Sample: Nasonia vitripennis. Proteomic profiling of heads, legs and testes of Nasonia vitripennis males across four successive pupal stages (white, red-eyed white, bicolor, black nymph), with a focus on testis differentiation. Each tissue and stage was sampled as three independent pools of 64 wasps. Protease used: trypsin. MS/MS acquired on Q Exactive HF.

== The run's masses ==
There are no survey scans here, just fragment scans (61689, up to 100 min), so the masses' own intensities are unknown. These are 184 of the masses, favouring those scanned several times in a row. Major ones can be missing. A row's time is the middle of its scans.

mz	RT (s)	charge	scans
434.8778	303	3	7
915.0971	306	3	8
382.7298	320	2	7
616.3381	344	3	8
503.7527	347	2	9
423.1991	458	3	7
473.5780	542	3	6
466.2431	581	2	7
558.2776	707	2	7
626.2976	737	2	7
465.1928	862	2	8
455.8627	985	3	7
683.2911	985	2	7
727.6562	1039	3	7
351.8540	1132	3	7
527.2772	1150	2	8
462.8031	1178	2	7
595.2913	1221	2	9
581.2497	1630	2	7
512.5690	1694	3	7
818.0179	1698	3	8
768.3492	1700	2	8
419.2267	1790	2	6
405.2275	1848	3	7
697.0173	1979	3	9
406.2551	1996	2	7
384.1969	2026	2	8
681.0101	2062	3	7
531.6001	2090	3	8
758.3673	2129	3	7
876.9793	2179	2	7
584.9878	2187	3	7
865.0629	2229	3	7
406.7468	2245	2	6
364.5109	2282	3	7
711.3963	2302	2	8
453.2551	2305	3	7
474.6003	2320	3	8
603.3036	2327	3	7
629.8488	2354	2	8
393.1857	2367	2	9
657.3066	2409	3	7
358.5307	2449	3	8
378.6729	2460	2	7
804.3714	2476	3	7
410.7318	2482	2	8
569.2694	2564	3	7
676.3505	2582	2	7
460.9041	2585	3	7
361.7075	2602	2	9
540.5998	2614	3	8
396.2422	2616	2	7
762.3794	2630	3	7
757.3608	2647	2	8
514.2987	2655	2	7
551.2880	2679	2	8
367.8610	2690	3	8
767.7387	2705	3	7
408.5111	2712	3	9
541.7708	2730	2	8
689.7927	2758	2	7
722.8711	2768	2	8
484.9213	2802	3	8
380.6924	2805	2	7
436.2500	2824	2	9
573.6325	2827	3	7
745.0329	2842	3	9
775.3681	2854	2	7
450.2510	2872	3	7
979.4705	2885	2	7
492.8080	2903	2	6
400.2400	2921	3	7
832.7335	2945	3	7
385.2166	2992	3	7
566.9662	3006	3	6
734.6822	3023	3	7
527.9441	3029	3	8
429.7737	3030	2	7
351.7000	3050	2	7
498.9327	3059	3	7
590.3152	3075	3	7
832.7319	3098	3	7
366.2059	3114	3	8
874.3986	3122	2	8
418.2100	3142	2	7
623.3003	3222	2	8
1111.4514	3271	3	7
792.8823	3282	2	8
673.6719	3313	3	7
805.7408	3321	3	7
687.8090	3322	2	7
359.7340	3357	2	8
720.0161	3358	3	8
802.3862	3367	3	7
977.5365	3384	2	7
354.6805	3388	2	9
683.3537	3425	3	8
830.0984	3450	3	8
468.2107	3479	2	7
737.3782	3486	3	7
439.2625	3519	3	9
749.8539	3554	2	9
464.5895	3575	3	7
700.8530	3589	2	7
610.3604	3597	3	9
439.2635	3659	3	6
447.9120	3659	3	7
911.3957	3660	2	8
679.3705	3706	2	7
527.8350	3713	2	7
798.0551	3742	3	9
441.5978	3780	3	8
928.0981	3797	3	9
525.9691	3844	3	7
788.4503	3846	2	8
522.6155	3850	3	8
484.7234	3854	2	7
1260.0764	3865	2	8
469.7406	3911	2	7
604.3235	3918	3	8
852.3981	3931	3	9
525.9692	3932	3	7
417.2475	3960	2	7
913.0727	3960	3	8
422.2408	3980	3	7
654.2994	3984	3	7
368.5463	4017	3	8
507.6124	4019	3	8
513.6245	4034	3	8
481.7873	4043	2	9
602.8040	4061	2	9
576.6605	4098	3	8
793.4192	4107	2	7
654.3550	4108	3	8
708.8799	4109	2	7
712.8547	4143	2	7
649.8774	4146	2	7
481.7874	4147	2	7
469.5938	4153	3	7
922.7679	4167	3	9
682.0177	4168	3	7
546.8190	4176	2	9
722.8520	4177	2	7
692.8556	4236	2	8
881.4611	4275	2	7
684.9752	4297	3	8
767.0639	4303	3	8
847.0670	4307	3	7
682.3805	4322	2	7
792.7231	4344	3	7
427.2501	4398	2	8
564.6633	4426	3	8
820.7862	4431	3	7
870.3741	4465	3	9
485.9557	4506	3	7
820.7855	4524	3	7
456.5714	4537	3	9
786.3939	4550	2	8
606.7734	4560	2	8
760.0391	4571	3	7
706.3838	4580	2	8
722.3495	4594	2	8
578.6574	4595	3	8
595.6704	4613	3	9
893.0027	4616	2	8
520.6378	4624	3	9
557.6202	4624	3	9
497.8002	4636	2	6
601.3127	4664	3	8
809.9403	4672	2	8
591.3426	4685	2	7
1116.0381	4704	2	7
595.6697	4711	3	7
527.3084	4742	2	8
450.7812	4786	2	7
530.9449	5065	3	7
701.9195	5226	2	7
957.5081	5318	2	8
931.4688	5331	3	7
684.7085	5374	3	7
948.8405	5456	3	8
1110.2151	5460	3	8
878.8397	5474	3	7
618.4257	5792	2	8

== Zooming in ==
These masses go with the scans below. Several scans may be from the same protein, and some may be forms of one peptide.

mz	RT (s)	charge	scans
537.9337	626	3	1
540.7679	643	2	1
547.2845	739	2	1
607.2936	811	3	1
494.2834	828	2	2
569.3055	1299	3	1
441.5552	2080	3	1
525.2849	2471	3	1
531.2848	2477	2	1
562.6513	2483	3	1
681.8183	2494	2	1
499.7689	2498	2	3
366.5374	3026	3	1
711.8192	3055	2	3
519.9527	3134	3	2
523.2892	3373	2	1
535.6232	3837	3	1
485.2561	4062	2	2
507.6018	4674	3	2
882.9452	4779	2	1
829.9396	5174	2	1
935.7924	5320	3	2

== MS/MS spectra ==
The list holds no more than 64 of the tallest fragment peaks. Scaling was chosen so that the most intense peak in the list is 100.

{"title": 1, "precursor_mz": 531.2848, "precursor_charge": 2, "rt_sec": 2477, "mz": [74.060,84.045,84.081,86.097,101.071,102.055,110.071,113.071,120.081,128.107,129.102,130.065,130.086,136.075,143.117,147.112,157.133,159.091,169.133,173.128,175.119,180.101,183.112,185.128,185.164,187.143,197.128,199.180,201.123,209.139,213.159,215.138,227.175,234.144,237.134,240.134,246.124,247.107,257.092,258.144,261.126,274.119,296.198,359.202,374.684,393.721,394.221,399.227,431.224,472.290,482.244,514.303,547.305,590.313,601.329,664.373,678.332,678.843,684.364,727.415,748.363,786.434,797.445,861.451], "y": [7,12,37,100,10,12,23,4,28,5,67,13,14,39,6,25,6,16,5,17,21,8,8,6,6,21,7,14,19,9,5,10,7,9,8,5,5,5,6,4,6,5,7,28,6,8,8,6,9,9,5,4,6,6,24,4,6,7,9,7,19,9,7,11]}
Labelled peaks:
175.119 → y(1)
359.202 → y(3)
472.290 → y(4)
601.329 → y(5)
748.363 → y(6)
374.684 → y(6)^2
861.451 → y(7)
431.224 → y(7)^2
201.123 → b(2)
684.364 → y(6)-CH4SO
797.445 → y(7)-CH4SO
399.227 → y(7)-CH4SO^2
183.112 → b(2)-H2O
296.198 → b(3)-H2O
173.128 → a(2)
74.060 → imm(T)
84.045 → imm(E-H2O)
86.097 → imm(L/I)
102.055 → imm(E)
Peptide matches:
1) VTLM(ox)EIPSR (99%)

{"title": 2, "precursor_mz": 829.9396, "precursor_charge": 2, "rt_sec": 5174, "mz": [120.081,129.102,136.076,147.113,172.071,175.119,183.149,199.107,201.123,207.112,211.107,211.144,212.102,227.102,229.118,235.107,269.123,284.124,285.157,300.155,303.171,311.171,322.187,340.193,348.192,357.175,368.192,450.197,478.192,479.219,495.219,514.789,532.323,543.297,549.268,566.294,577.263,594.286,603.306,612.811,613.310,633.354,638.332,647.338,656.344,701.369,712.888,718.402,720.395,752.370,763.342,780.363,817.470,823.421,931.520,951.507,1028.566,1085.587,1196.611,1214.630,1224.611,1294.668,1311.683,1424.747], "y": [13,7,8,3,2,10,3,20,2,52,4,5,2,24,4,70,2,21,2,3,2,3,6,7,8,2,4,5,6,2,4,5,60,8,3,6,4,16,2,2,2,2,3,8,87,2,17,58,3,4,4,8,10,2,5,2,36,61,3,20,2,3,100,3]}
Labelled peaks:
175.119 → y(1)
322.187 → y(2)
532.323 → y(4)
718.402 → y(5)
817.470 → y(6)
931.520 → y(7)
1028.566 → y(8)
514.789 → y(8)^2
1085.587 → y(9)
543.297 → y(9)^2
1214.630 → y(10)
1311.683 → y(11)
656.344 → y(11)^2
712.888 → y(12)^2
235.107 → b(2)
348.192 → b(3)
1224.611 → b(11)
1196.611 → y(10)-H2O
1294.668 → y(11)-NH3
647.338 → y(11)-H2O^2
207.112 → a(2)
183.149 → int(LP-CO)
199.107 → int(PE-CO)
211.144 → int(LP)
212.102 → int(PN)
227.102 → int(PE)
269.123 → int(GPN)
284.124 → int(PEG)
311.171 → int(PNV)
368.192 → int(GPNV)
495.219 → int(PEGPN)
594.286 → int(PEGPNV)
120.081 → imm(F)
Peptide matches:
1) SFLPEGPNVWPIFR (99%)

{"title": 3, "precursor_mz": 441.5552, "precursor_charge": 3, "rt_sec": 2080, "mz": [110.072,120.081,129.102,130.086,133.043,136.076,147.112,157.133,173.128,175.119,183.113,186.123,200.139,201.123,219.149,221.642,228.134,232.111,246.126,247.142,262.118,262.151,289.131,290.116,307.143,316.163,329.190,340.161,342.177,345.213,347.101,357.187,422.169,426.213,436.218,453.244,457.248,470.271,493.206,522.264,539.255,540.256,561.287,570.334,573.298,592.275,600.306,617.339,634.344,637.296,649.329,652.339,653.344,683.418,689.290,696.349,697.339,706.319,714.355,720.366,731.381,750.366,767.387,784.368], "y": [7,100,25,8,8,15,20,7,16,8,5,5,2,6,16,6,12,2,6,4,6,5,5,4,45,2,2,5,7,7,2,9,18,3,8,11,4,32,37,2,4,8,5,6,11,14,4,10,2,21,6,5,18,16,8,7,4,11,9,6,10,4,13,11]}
Labelled peaks:
147.112 → y(1)
307.143 → y(2)
422.169 → y(3)
493.206 → y(4)
592.275 → y(5)
706.319 → y(6)
357.187 → b(3)
470.271 → b(4)
617.339 → b(5)
731.381 → b(6)
129.102 → y(1)-H2O
130.086 → y(1)-NH3
289.131 → y(2)-H2O
290.116 → y(2)-NH3
689.290 → y(6)-NH3
340.161 → b(3)-NH3
453.244 → b(4)-NH3
714.355 → b(6)-NH3
329.190 → a(3)
200.139 → int(NI-CO)
228.134 → int(NI)
262.118 → int(FN)
342.177 → int(NNI)
347.101 → int(ADC(cam))
120.081 → imm(F)
133.043 → imm(C(cam))
Peptide matches:
1) KNNIFNVADC(cam)K (99%)

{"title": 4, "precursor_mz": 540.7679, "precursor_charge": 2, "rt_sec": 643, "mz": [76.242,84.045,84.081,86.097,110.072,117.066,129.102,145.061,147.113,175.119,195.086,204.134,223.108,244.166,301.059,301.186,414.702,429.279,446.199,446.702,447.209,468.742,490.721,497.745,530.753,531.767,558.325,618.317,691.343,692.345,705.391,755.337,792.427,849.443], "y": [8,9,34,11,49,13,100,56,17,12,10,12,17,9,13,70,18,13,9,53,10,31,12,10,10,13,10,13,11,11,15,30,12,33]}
Labelled peaks:
147.113 → y(1)
204.134 → y(2)
301.186 → y(3)
429.279 → y(4)
558.325 → y(5)
705.391 → y(6)
792.427 → y(7)
849.443 → y(8)
468.742 → y(9)^2
145.061 → b(2)
129.102 → y(1)-H2O
117.066 → a(2)
531.767 → precursor-H2O^2
84.045 → imm(E-H2O)
84.081 → imm(K-NH3)
Peptide matches:
1) SGSGSFEKPGK (99%)

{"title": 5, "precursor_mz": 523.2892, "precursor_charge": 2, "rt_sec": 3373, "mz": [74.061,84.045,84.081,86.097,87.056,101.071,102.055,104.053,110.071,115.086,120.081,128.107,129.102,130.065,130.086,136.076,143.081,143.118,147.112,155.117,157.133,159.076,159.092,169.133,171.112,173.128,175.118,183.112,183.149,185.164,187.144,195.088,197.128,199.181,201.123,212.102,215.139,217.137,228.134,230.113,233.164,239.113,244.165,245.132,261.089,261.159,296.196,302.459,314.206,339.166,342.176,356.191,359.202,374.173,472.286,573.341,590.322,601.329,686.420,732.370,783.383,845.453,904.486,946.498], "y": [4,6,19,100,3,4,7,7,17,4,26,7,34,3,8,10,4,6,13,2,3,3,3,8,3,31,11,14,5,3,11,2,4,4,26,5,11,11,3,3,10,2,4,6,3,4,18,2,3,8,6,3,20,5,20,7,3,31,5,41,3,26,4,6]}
Compared with scan 1, the neutral mass is about 15.99 Da lighter. Shared peaks include that scan's b(2), y(1), y(3), y(4) and y(5). Shifted by that mass: that scan's y(6) to 732.370, y(7) to 845.453.
Labelled peaks:
175.118 → y(1)
359.202 → y(3)
472.286 → y(4)
601.329 → y(5)
732.370 → y(6)
845.453 → y(7)
946.498 → y(8)
201.123 → b(2)
314.206 → b(3)
342.176 → y(3)-NH3
228.134 → y(4)-NH3^2
183.112 → b(2)-H2O
296.196 → b(3)-H2O
173.128 → a(2)
187.144 → int(TL-CO)
197.128 → int(TL-H2O)
215.139 → int(TL)
217.137 → int(LM-CO)
245.132 → int(LM)
261.089 → int(ME)
374.173 → int(LME)
74.061 → imm(T)
84.045 → imm(E-H2O)
86.097 → imm(L/I)
102.055 → imm(E)
104.053 → imm(M)
Peptide matches:
1) VTLMEIPSR (99%)

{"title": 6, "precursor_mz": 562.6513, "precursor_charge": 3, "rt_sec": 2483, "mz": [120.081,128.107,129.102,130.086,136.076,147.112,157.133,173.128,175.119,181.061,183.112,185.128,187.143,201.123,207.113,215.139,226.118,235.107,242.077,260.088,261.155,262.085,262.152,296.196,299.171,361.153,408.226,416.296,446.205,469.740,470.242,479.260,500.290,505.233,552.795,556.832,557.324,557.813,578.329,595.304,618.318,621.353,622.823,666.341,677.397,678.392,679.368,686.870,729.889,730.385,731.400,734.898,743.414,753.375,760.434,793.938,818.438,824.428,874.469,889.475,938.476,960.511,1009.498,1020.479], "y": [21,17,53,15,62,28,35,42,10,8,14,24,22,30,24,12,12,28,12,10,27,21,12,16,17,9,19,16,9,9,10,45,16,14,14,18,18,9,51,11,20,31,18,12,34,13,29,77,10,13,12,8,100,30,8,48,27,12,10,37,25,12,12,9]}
Relative to scan 1, the neutral mass is about 624.38 Da heavier. Recurring here: scan 1's b(2). Shifted by that mass, divided by the ion's charge: that scan's y(6)^2 to 686.870 (y(11)^2 here), y(7)^2 to 743.414 (y(12)^2 here).
Labelled peaks:
147.112 → y(1)
416.296 → y(3)
500.290 → y(8)^2
556.832 → y(9)^2
621.353 → y(10)^2
686.870 → y(11)^2
743.414 → y(12)^2
793.938 → y(13)^2
201.123 → b(2)
129.102 → y(1)-H2O
130.086 → y(1)-NH3
734.898 → y(12)-NH3^2
183.112 → b(2)-H2O
296.196 → b(3)-H2O
173.128 → a(2)
Peptide matches:
1) VTLMEIPSRNEIRK (99%)
Probable second peptide in the scan: LANM(ox)VVAFNK, charge 2, m/z 561.80; its peaks: b(2) 185.128, y(2) 261.155, b(3) 299.171, y(3) 408.226, b(4) 446.205, y(4) 479.260, y(5) 578.329, y(6) 677.397, y(7) 824.428, y(8) 938.476

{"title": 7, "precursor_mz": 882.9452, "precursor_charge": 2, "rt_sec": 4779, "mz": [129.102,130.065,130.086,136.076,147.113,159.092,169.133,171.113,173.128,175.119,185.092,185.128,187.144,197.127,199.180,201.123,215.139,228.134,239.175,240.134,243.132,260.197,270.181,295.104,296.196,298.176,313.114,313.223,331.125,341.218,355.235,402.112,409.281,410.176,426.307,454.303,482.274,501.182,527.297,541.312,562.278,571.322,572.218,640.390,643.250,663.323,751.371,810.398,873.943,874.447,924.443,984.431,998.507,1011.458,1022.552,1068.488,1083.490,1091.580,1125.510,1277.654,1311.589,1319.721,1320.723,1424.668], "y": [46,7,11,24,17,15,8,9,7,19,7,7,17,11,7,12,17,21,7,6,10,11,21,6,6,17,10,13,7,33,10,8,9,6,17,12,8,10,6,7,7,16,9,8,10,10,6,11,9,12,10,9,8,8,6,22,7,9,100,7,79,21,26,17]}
Labelled peaks:
175.119 → y(1)
562.278 → y(4)
663.323 → y(5)
810.398 → y(6)
924.443 → y(7)
1011.458 → y(8)
1068.488 → y(9)
1125.510 → y(10)
1311.589 → y(11)
1424.668 → y(12)
171.113 → b(2)
270.181 → b(3)
341.218 → b(4)
454.303 → b(5)
640.390 → b(6)
313.223 → a(4)
426.307 → a(5)
873.943 → precursor-H2O^2
185.128 → int(AL)
228.134 → int(GVA)
159.092 → imm(W)
874.447 → precursor-H2O^2 iso1
Peptide matches:
1) LGVALWGGSNFTQQMR (99%)

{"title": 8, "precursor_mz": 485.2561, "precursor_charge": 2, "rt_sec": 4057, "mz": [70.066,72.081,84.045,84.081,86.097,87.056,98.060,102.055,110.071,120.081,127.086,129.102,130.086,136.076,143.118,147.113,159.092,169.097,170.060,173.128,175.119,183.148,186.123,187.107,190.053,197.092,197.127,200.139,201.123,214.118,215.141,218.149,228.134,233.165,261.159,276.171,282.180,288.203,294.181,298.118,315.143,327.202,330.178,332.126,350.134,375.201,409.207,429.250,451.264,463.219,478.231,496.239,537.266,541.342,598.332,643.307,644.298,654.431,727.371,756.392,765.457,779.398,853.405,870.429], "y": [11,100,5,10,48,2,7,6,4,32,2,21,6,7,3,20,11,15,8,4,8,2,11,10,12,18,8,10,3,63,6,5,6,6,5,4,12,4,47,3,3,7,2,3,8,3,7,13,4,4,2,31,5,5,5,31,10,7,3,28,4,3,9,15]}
Labelled peaks:
147.113 → y(1)
294.181 → y(2)
409.207 → y(3)
496.239 → y(4)
643.307 → y(5)
756.392 → y(6)
870.429 → y(7)
214.118 → b(2)
327.202 → b(3)
129.102 → y(1)-H2O
130.086 → y(1)-NH3
276.171 → y(2)-H2O
478.231 → y(4)-H2O
853.405 → y(7)-NH3
197.092 → b(2)-NH3
186.123 → a(2)
200.139 → int(NL-CO)
228.134 → int(NL)
233.165 → int(LF-CO)
261.159 → int(LF)
350.134 → int(FSD)
375.201 → int(NLF)
463.219 → int(LFSD)
72.081 → imm(V)
84.081 → imm(K-NH3)
86.097 → imm(L/I)
87.056 → imm(N)
120.081 → imm(F)
Peptide matches:
1) VNLFSDFK (99%)

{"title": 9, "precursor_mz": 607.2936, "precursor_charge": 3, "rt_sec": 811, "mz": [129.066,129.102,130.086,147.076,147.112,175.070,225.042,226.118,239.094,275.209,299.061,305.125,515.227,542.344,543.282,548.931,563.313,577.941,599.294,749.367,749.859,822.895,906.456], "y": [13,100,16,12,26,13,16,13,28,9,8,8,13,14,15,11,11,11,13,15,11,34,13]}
Labelled peaks:
147.112 → y(1)
275.209 → y(2)
563.313 → y(5)
906.456 → y(8)
599.294 → y(11)^2
749.367 → y(14)^2
822.895 → y(15)^2
175.070 → b(2)
129.102 → y(1)-H2O
130.086 → y(1)-NH3
147.076 → a(2)
Peptide matches:
1) SSFGKDGPHDIDSSNKK as its M+1 isotope (90%)

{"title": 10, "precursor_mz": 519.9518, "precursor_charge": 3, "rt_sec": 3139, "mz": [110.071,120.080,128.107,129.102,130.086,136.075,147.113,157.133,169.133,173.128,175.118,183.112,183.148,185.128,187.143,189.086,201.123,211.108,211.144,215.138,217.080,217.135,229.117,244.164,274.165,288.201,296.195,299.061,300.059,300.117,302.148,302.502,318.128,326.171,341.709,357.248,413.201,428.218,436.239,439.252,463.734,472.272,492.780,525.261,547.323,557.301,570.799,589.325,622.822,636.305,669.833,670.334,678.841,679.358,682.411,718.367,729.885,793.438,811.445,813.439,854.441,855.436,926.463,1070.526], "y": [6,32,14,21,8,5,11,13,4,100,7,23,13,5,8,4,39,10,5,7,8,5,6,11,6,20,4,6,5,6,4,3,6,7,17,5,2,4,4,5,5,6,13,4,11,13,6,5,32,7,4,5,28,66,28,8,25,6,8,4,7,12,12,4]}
Relative to scan 6, the neutral mass is about 128.10 Da lighter. Shared peaks include scan 6's b(2). Moved by the same mass, divided by the ion's charge: that scan's y(3) to 288.201 (y(2) here), y(8)^2 to 436.239 (y(7)^2 here), y(9)^2 to 492.780 (y(8)^2 here), y(10)^2 to 557.301 (y(9)^2 here), y(11)^2 to 622.822 (y(10)^2 here).
Labelled peaks:
175.118 → y(1)
288.201 → y(2)
436.239 → y(7)^2
492.780 → y(8)^2
557.301 → y(9)^2
622.822 → y(10)^2
679.358 → y(11)^2
729.885 → y(12)^2
201.123 → b(2)
854.441 → y(7)-NH3
183.112 → b(2)-H2O
296.195 → b(3)-H2O
173.128 → a(2)
183.148 → int(IP-CO)
187.143 → int(TL-CO)
211.144 → int(IP)
215.138 → int(TL)
Peptide matches:
1) VTLMEIPSRNEIR (99%)

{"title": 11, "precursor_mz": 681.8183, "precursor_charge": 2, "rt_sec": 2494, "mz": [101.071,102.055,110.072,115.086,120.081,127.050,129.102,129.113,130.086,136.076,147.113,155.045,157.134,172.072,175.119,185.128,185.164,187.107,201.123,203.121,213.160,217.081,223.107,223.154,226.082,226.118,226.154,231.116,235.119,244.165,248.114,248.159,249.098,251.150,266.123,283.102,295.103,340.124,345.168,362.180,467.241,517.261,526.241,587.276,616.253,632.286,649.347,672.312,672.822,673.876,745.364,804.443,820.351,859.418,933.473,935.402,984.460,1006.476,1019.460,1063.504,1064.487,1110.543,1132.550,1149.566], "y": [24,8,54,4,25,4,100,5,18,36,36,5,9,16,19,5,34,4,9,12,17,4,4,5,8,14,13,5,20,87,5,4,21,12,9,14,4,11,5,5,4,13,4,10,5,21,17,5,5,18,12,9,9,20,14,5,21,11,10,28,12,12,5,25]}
Labelled peaks:
147.113 → y(1)
244.165 → y(2)
517.261 → y(5)
632.286 → y(6)
859.418 → y(8)
1006.476 → y(9)
1063.504 → y(10)
172.072 → b(2)
129.102 → y(1)-H2O
130.086 → y(1)-NH3
226.154 → y(2)-H2O
587.276 → y(11)-H2O^2
155.045 → b(2)-NH3
283.102 → b(3)-NH3
340.124 → b(4)-NH3
101.071 → imm(Q)
120.081 → imm(F)
Peptide matches:
1) GNQGFNLDSADPK (99%)

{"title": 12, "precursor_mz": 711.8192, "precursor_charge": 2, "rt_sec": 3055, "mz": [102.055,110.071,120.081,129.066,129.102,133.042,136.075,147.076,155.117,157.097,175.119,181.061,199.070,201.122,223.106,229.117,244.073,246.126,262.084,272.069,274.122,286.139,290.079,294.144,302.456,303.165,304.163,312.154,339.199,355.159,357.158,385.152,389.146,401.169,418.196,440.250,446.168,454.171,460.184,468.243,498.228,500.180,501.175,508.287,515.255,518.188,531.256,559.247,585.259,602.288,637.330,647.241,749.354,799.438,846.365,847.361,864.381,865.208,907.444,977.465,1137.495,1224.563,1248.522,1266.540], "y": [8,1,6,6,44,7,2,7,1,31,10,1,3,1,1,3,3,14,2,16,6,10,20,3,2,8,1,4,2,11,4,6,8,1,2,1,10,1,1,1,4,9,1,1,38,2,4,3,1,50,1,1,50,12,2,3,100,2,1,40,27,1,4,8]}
Labelled peaks:
175.119 → y(1)
304.163 → y(2)
515.255 → y(4)
602.288 → y(5)
749.354 → y(6)
864.381 → y(7)
977.465 → y(8)
1137.495 → y(9)
1266.540 → y(10)
157.097 → b(2)
286.139 → b(3)
446.168 → b(4)
559.247 → b(5)
1248.522 → b(11)
498.228 → y(4)-NH3
585.259 → y(5)-NH3
846.365 → y(7)-H2O
847.361 → y(7)-NH3
129.102 → a(2)
531.256 → a(5)
201.122 → int(VE-CO)
229.117 → int(VE)
246.126 → int(C(cam)I-CO)
262.084 → int(EC(cam)-CO)
272.069 → int(EC(cam)-H2O)
274.122 → int(C(cam)I)
290.079 → int(EC(cam))
389.146 → int(VEC(cam))
518.188 → int(EC(cam)ID)
102.055 → imm(E)
120.081 → imm(F)
133.042 → imm(C(cam))
Peptide matches:
1) GVEC(cam)IDFSPNER (99%)

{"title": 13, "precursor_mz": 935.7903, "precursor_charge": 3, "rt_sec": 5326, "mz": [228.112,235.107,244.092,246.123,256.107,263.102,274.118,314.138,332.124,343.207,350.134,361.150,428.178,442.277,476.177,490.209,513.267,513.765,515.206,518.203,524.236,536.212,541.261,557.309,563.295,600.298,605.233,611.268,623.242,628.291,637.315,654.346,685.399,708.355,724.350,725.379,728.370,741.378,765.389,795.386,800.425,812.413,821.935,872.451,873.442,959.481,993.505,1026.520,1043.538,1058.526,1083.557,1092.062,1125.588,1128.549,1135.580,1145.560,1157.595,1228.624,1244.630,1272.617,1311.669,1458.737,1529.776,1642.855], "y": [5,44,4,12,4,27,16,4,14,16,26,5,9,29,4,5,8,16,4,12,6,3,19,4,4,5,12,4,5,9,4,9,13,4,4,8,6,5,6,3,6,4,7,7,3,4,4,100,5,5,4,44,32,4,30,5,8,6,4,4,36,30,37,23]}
Labelled peaks:
343.207 → y(3)
442.277 → y(4)
557.309 → y(5)
685.399 → y(6)
800.425 → y(7)
1026.520 → y(9)
513.765 → y(9)^2
1125.588 → y(10)
563.295 → y(10)^2
1311.669 → y(11)
1458.737 → y(12)
1529.776 → y(13)
765.389 → y(13)^2
1642.855 → y(14)
821.935 → y(14)^2
1043.538 → y(18)^2
1092.062 → y(19)^2
1135.580 → y(20)^2
1228.624 → y(21)^2
263.102 → b(2)
350.134 → b(3)
536.212 → b(4)
623.242 → b(5)
1083.557 → y(19)-NH3^2
332.124 → b(3)-H2O
518.203 → b(4)-H2O
605.233 → b(5)-H2O
235.107 → a(2)
246.123 → int(SW-CO)
256.107 → int(SW-H2O)
274.118 → int(SW)
361.150 → int(SWS)
428.178 → int(PTDN)
541.261 → int(PTDNI)
654.346 → int(PTDNII)
Peptide matches:
1) DFSWSPTDNIIAFWVPEDKDVPAR (99%)

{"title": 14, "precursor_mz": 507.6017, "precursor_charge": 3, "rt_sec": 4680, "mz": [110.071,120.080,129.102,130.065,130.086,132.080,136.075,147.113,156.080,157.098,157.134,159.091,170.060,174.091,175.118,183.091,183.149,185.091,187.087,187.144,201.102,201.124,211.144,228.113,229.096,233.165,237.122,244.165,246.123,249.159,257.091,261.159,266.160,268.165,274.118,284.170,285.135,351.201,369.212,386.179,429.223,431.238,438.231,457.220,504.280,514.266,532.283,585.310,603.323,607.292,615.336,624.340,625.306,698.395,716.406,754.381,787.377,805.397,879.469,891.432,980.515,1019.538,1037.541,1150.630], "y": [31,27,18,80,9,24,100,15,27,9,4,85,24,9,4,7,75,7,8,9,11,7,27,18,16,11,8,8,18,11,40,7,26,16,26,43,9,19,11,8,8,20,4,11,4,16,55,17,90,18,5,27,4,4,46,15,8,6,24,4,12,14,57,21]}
Labelled peaks:
147.113 → y(1)
284.170 → y(2)
431.238 → y(3)
532.283 → y(4)
603.323 → y(5)
716.406 → y(6)
879.469 → y(7)
980.515 → y(8)
1037.541 → y(9)
1150.630 → y(10)
624.340 → y(11)^2
274.118 → b(2)
129.102 → y(1)-H2O
130.086 → y(1)-NH3
266.160 → y(2)-H2O
585.310 → y(5)-H2O
698.395 → y(6)-H2O
615.336 → y(11)-H2O^2
787.377 → b(7)-H2O
246.123 → a(2)
157.098 → int(SP-CO)
183.149 → int(PL-CO)
185.091 → int(SP)
211.144 → int(PL)
268.165 → int(PLG)
285.135 → int(FH)
369.212 → int(PLGT)
386.179 → int(TFH)
457.220 → int(ATFH)
110.071 → imm(H)
120.080 → imm(F)
136.075 → imm(Y)
159.091 → imm(W)
Peptide matches:
1) WSPLGTYLATFHK (99%)

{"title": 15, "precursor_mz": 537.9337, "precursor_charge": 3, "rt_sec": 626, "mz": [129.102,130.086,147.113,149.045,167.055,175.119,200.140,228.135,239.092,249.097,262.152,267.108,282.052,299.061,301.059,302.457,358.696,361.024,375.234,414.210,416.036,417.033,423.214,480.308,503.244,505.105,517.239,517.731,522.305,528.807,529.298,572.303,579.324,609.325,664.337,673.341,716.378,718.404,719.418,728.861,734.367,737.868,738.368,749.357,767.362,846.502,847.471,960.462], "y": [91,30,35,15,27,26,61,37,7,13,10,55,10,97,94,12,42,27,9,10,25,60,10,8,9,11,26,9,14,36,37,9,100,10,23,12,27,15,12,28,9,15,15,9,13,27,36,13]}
Labelled peaks:
175.119 → y(1)
262.152 → y(2)
375.234 → y(3)
522.305 → y(4)
579.324 → y(5)
716.378 → y(6)
358.696 → y(6)^2
423.214 → y(7)^2
960.462 → y(8)
673.341 → y(11)^2
737.868 → y(12)^2
267.108 → b(2)
767.362 → b(6)
517.239 → b(8)^2
414.210 → y(7)-H2O^2
664.337 → y(11)-H2O^2
728.861 → y(12)-H2O^2
249.097 → b(2)-H2O
749.357 → b(6)-H2O
738.368 → y(12)^2 iso1
Peptide matches:
1) HEEKKDEHGFISR (99%)

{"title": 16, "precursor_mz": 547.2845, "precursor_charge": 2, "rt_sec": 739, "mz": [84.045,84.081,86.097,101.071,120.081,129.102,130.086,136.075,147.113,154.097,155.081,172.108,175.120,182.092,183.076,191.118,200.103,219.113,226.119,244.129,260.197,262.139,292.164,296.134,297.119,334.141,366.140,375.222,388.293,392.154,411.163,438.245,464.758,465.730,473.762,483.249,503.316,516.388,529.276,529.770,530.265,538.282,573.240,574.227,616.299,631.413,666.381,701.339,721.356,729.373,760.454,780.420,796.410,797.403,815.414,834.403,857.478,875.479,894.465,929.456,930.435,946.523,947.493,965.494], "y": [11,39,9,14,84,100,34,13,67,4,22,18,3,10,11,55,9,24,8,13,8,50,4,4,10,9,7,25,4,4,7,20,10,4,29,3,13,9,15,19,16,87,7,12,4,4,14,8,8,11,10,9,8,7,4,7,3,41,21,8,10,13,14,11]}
Labelled peaks:
147.113 → y(1)
262.139 → y(2)
375.222 → y(3)
503.316 → y(4)
666.381 → y(5)
780.420 → y(6)
894.465 → y(7)
965.494 → y(8)
483.249 → y(8)^2
200.103 → b(2)
129.102 → y(1)-H2O
130.086 → y(1)-NH3
244.129 → y(2)-H2O
947.493 → y(8)-H2O
182.092 → b(2)-H2O
183.076 → b(2)-NH3
296.134 → b(3)-H2O
297.119 → b(3)-NH3
411.163 → b(4)-NH3
573.240 → b(5)-H2O
574.227 → b(5)-NH3
701.339 → b(6)-H2O
815.414 → b(7)-NH3
929.456 → b(8)-H2O
930.435 → b(8)-NH3
101.071 → a(1)
172.108 → a(2)
538.282 → precursor-H2O^2
292.164 → int(YK)
392.154 → int(NNY)
84.045 → imm(Q-NH3)
84.081 → imm(K-NH3)
86.097 → imm(L/I)
136.075 → imm(Y)
Peptide matches:
1) QANNYKIDK (99%)
Probable second peptide in the scan: FADEDKKLK, charge 2, m/z 547.30; its peaks: b(2) 219.113, y(2) 260.197, b(3) 334.141, y(3) 388.293, y(4) 516.388, y(5) 631.413, y(6) 760.454, y(7) 875.479

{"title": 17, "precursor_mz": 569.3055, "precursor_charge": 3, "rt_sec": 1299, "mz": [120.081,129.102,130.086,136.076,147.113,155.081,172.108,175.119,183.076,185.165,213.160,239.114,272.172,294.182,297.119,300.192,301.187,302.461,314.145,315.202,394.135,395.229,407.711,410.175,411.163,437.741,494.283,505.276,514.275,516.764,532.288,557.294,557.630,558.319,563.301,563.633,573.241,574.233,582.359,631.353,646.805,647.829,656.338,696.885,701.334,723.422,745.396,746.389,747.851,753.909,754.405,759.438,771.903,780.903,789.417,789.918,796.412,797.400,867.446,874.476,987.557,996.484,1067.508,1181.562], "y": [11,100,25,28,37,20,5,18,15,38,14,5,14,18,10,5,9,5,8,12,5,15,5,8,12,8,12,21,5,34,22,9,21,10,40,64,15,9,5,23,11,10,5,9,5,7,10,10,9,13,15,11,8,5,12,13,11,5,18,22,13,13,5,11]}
Relative to scan 16, this peptide measures about 612.34 Da heavier. Shared peaks include that scan's y(1). Shifted by that mass, divided by the ion's charge: that scan's y(2) to 874.476 (y(7) here), y(3) to 987.557 (y(8) here), y(8)^2 to 789.417 (y(13)^2 here).
Labelled peaks:
147.113 → y(1)
294.182 → y(2)
395.229 → y(3)
532.288 → y(4)
631.353 → y(5)
759.438 → y(6)
874.476 → y(7)
437.741 → y(7)^2
987.557 → y(8)
494.283 → y(8)^2
696.885 → y(11)^2
753.909 → y(12)^2
789.417 → y(13)^2
314.145 → b(3)
656.338 → b(11)^2
129.102 → y(1)-H2O
130.086 → y(1)-NH3
514.275 → y(4)-H2O
745.396 → y(12)-NH3^2
780.903 → y(13)-NH3^2
183.076 → b(2)-NH3
297.119 → b(3)-NH3
410.175 → b(4)-H2O
411.163 → b(4)-NH3
573.241 → b(5)-H2O
574.233 → b(5)-NH3
701.334 → b(6)-H2O
407.711 → b(7)-H2O^2
647.829 → b(11)-NH3^2
172.108 → a(2)
563.301 → precursor-H2O^3
563.633 → precursor-NH3^3
239.114 → int(HT)
120.081 → imm(F)
136.076 → imm(Y)
754.405 → y(12)^2 iso1
789.918 → y(13)^2 iso1
Peptide matches:
1) QANNYKIDKVHTFK (99%)

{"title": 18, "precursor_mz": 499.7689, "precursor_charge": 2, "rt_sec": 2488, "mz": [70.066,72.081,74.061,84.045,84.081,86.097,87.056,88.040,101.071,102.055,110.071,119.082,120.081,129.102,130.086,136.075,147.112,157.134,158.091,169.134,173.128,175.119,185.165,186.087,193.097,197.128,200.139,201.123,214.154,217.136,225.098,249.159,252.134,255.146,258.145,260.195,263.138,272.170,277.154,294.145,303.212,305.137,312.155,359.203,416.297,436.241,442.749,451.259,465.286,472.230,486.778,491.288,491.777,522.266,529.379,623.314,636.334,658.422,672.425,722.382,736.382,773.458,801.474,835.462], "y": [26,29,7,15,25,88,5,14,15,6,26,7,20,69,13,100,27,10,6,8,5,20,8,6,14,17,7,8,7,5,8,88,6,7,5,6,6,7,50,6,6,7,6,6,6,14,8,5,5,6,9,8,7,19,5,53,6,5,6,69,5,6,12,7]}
Labelled peaks:
175.119 → y(1)
272.170 → y(2)
359.203 → y(3)
522.266 → y(4)
623.314 → y(5)
722.382 → y(6)
835.462 → y(7)
277.154 → b(2)
158.091 → y(1)-NH3
255.146 → y(2)-NH3
249.159 → a(2)
173.128 → int(VT-CO)
201.123 → int(VT)
70.066 → imm(P)
72.081 → imm(V)
74.061 → imm(T)
86.097 → imm(L/I)
136.075 → imm(Y)
Peptide matches:
1) YLVTYSPR (99%)

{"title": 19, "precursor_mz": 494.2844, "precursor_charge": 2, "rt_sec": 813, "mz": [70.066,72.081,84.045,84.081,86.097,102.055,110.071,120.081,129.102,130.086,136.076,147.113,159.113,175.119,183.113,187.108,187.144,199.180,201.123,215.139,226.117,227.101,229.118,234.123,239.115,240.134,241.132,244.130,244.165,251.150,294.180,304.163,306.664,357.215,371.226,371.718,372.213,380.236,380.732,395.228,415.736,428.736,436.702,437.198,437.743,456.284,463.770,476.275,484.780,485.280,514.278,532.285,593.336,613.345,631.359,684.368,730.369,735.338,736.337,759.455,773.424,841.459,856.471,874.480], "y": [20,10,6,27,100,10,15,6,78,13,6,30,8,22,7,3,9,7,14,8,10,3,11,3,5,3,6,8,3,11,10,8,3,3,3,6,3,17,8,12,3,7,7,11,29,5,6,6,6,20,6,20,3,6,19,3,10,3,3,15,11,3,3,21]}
Compared with scan 17, the neutral mass is about 718.34 Da lighter. Shared peaks include scan 17's y(1), y(2), y(3), y(4), y(5), y(6), y(7) and y(7)^2.
Labelled peaks:
147.113 → y(1)
294.180 → y(2)
395.228 → y(3)
532.285 → y(4)
631.359 → y(5)
759.455 → y(6)
380.236 → y(6)^2
874.480 → y(7)
437.743 → y(7)^2
229.118 → b(2)
357.215 → b(3)
456.284 → b(4)
593.336 → b(5)
841.459 → b(7)
129.102 → y(1)-H2O
130.086 → y(1)-NH3
514.278 → y(4)-H2O
613.345 → y(5)-H2O
371.226 → y(6)-H2O^2
371.718 → y(6)-NH3^2
856.471 → y(7)-H2O
428.736 → y(7)-H2O^2
201.123 → a(2)
485.280 → precursor-H2O^2
239.115 → int(HT)
244.130 → int(DK)
72.081 → imm(V)
84.081 → imm(K-NH3)
86.097 → imm(L/I)
110.071 → imm(H)
120.081 → imm(F)
Peptide matches:
1) IDKVHTFK (99%)

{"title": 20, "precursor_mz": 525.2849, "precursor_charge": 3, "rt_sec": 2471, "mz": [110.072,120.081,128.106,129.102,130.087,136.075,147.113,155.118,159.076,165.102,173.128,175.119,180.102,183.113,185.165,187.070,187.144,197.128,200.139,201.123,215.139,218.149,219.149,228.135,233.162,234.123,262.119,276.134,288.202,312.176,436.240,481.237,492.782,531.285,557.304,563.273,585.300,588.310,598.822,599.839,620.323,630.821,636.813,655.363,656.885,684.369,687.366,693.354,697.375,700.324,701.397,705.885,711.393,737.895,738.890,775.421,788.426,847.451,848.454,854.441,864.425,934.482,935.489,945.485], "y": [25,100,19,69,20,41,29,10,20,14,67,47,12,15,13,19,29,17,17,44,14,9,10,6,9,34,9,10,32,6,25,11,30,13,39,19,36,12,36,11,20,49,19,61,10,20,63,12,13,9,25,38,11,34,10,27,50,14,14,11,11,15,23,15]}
Relative to scan 10, the neutral mass is about 16.00 Da heavier. Shared peaks include that scan's b(2), y(1), y(2), y(7)^2, y(8)^2 and y(9)^2. Shifted by that mass, divided by the ion's charge: scan 10's y(10)^2 to 630.821, y(11)^2 to 687.366.
Labelled peaks:
175.119 → y(1)
288.202 → y(2)
531.285 → y(4)
436.240 → y(7)^2
492.782 → y(8)^2
557.304 → y(9)^2
630.821 → y(10)^2
687.366 → y(11)^2
201.123 → b(2)
854.441 → y(7)-NH3
598.822 → y(10)-CH4SO^2
655.363 → y(11)-CH4SO^2
183.113 → b(2)-H2O
173.128 → a(2)
Peptide matches:
1) VTLM(ox)EIPSRNEIR (99%)

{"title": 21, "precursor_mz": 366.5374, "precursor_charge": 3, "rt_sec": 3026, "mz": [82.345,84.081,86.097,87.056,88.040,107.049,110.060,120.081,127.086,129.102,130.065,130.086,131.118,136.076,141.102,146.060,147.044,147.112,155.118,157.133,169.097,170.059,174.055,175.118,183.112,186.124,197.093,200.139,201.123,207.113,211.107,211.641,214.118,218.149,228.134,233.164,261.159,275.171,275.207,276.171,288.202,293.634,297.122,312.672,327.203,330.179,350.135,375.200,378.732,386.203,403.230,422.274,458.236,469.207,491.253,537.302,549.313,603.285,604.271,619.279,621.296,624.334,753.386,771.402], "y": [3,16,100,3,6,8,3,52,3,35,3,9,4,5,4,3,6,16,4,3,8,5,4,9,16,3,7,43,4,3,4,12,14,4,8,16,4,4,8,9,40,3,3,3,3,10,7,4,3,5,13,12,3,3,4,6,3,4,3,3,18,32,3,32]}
Compared with scan 8, the neutral mass is about 128.09 Da heavier. Shared peaks include that scan's b(2), b(3) and y(1). Shifted by that mass: scan 8's y(2) to 422.274 (y(3) here), y(3) to 537.302 (y(4) here), y(4) to 624.334 (y(5) here), y(5) to 771.402 (y(6) here).
Labelled peaks:
147.112 → y(1)
275.207 → y(2)
422.274 → y(3)
211.641 → y(3)^2
537.302 → y(4)
624.334 → y(5)
312.672 → y(5)^2
771.402 → y(6)
386.203 → y(6)^2
214.118 → b(2)
327.203 → b(3)
129.102 → y(1)-H2O
130.086 → y(1)-NH3
753.386 → y(6)-H2O
491.253 → y(8)-NH3^2
197.093 → b(2)-NH3
186.124 → a(2)
200.139 → int(NL-CO)
228.134 → int(NL)
233.164 → int(LF-CO)
261.159 → int(LF)
276.171 → int(FK)
350.135 → int(FSD)
375.200 → int(NLF)
84.081 → imm(K-NH3)
86.097 → imm(L/I)
87.056 → imm(N)
88.040 → imm(D)
120.081 → imm(F)
Peptide matches:
1) VNLFSDFKK (99%)

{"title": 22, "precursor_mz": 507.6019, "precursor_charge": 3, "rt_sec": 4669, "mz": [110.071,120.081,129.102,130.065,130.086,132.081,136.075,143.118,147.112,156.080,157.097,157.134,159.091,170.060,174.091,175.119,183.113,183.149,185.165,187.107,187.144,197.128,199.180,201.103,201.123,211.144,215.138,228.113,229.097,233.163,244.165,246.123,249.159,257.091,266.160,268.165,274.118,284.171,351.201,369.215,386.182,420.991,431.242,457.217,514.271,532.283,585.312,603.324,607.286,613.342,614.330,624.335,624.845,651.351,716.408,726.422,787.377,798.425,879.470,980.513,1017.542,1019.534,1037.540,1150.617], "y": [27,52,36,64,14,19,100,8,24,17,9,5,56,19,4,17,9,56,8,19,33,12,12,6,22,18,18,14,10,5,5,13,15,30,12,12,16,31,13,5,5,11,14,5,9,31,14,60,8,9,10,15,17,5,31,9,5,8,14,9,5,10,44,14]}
The same precursor as scan 14 and at about the same time. Recurring here: scan 14's y(3), y(4), y(5), y(6), y(7), y(8), y(9) and y(10).
Labelled peaks:
147.112 → y(1)
284.171 → y(2)
431.242 → y(3)
532.283 → y(4)
603.324 → y(5)
716.408 → y(6)
879.470 → y(7)
980.513 → y(8)
1037.540 → y(9)
1150.617 → y(10)
274.118 → b(2)
129.102 → y(1)-H2O
130.086 → y(1)-NH3
266.160 → y(2)-H2O
514.271 → y(4)-H2O
585.312 → y(5)-H2O
1019.534 → y(9)-H2O
787.377 → b(7)-H2O
246.123 → a(2)
183.149 → int(PL-CO)
211.144 → int(PL)
268.165 → int(PLG)
369.215 → int(PLGT)
386.182 → int(TFH)
457.217 → int(ATFH)
110.071 → imm(H)
120.081 → imm(F)
136.075 → imm(Y)
159.091 → imm(W)
Peptide matches:
1) WSPLGTYLATFHK (99%)

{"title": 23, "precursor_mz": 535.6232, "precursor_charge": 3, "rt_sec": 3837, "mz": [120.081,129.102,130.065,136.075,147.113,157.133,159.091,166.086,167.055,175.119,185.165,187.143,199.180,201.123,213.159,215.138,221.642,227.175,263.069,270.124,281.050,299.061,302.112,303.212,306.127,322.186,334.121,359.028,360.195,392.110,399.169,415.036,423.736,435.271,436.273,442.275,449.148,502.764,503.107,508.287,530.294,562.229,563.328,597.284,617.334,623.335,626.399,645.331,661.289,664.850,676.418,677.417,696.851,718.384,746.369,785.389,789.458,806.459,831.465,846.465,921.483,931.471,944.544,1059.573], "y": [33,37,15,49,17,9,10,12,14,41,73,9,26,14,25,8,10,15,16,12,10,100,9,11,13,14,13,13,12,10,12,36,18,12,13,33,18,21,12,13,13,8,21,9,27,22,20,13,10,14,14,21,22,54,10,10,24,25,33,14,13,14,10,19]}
Labelled peaks:
175.119 → y(1)
303.212 → y(2)
617.334 → y(5)
718.384 → y(6)
831.465 → y(7)
944.544 → y(8)
1059.573 → y(9)
530.294 → y(9)^2
623.335 → y(10)^2
696.851 → y(11)^2
213.159 → b(2)
360.195 → b(3)
664.850 → y(11)-CH4SO^2
185.165 → a(2)
449.148 → int(M(ox)WD)
562.229 → int(M(ox)WDI)
159.091 → imm(W)
Peptide matches:
1) LVM(ox)WDILTGQEKR (99%)

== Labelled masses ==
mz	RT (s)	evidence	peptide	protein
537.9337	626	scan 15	HEEKKDEHGFISR	SHSP domain-containing protein (A0A7M7QS06)
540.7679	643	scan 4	SGSGSFEKPGK	YLP motif-containing protein 1 (A0A7M7IRU7)
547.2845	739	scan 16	QANNYKIDK	Eukaryotic translation initiation factor 3 subunit B (A0A7M7GFP2)
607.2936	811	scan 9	SSFGKDGPHDIDSSNKK as its M+1 isotope	YLP motif-containing protein 1 (A0A7M7IRU7)
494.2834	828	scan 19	IDKVHTFK	Eukaryotic translation initiation factor 3 subunit B (A0A7M7GFP2)
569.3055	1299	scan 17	QANNYKIDKVHTFK	Eukaryotic translation initiation factor 3 subunit B (A0A7M7GFP2)
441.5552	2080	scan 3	KNNIFNVADC(cam)K	Eukaryotic translation initiation factor 3 subunit B (A0A7M7GFP2)
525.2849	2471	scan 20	VTLM(ox)EIPSRNEIR	Eukaryotic translation initiation factor 3 subunit B (A0A7M7GFP2)
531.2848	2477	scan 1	VTLM(ox)EIPSR	Eukaryotic translation initiation factor 3 subunit B (A0A7M7GFP2)
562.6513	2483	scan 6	VTLMEIPSRNEIRK	Eukaryotic translation initiation factor 3 subunit B (A0A7M7GFP2)
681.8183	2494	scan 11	GNQGFNLDSADPK	YLP motif-containing protein 1 (A0A7M7IRU7)
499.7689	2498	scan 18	YLVTYSPR	Eukaryotic translation initiation factor 3 subunit B (A0A7M7GFP2)
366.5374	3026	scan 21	VNLFSDFKK	Eukaryotic translation initiation factor 3 subunit B (A0A7M7GFP2)
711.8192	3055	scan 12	GVEC(cam)IDFSPNER	Eukaryotic translation initiation factor 3 subunit B (A0A7M7GFP2)
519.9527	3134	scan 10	VTLMEIPSRNEIR	Eukaryotic translation initiation factor 3 subunit B (A0A7M7GFP2)
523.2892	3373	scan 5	VTLMEIPSR	Eukaryotic translation initiation factor 3 subunit B (A0A7M7GFP2)
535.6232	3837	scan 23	LVM(ox)WDILTGQEKR	Eukaryotic translation initiation factor 3 subunit B (A0A7M7GFP2)
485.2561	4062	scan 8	VNLFSDFK	Eukaryotic translation initiation factor 3 subunit B (A0A7M7GFP2)
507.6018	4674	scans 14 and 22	WSPLGTYLATFHK	Eukaryotic translation initiation factor 3 subunit B (A0A7M7GFP2)
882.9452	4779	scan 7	LGVALWGGSNFTQQMR	Eukaryotic translation initiation factor 3 subunit B (A0A7M7GFP2)
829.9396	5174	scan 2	SFLPEGPNVWPIFR	Eukaryotic translation initiation factor 3 subunit B (A0A7M7GFP2)
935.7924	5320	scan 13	DFSWSPTDNIIAFWVPEDKDVPAR	Eukaryotic translation initiation factor 3 subunit B (A0A7M7GFP2)

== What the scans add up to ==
- Scans 1, 2, 3, 5, 6, 7, 8, 10, 12, 13, 14, 16, 17, 18, 19, 20, 21, 22 and 23: 16 peptides of Eukaryotic translation initiation factor 3 subunit B (A0A7M7GFP2). These scans cover residues 122-144, 218-246, 251-270, 278-304 and 343-390 of its 704 residues.
- Scans 4, 9 and 11: 3 peptides of YLP motif-containing protein 1 (A0A7M7IRU7). These scans cover residues 1317-1329, 1927-1943 and 2234-2244 of its 3032 residues.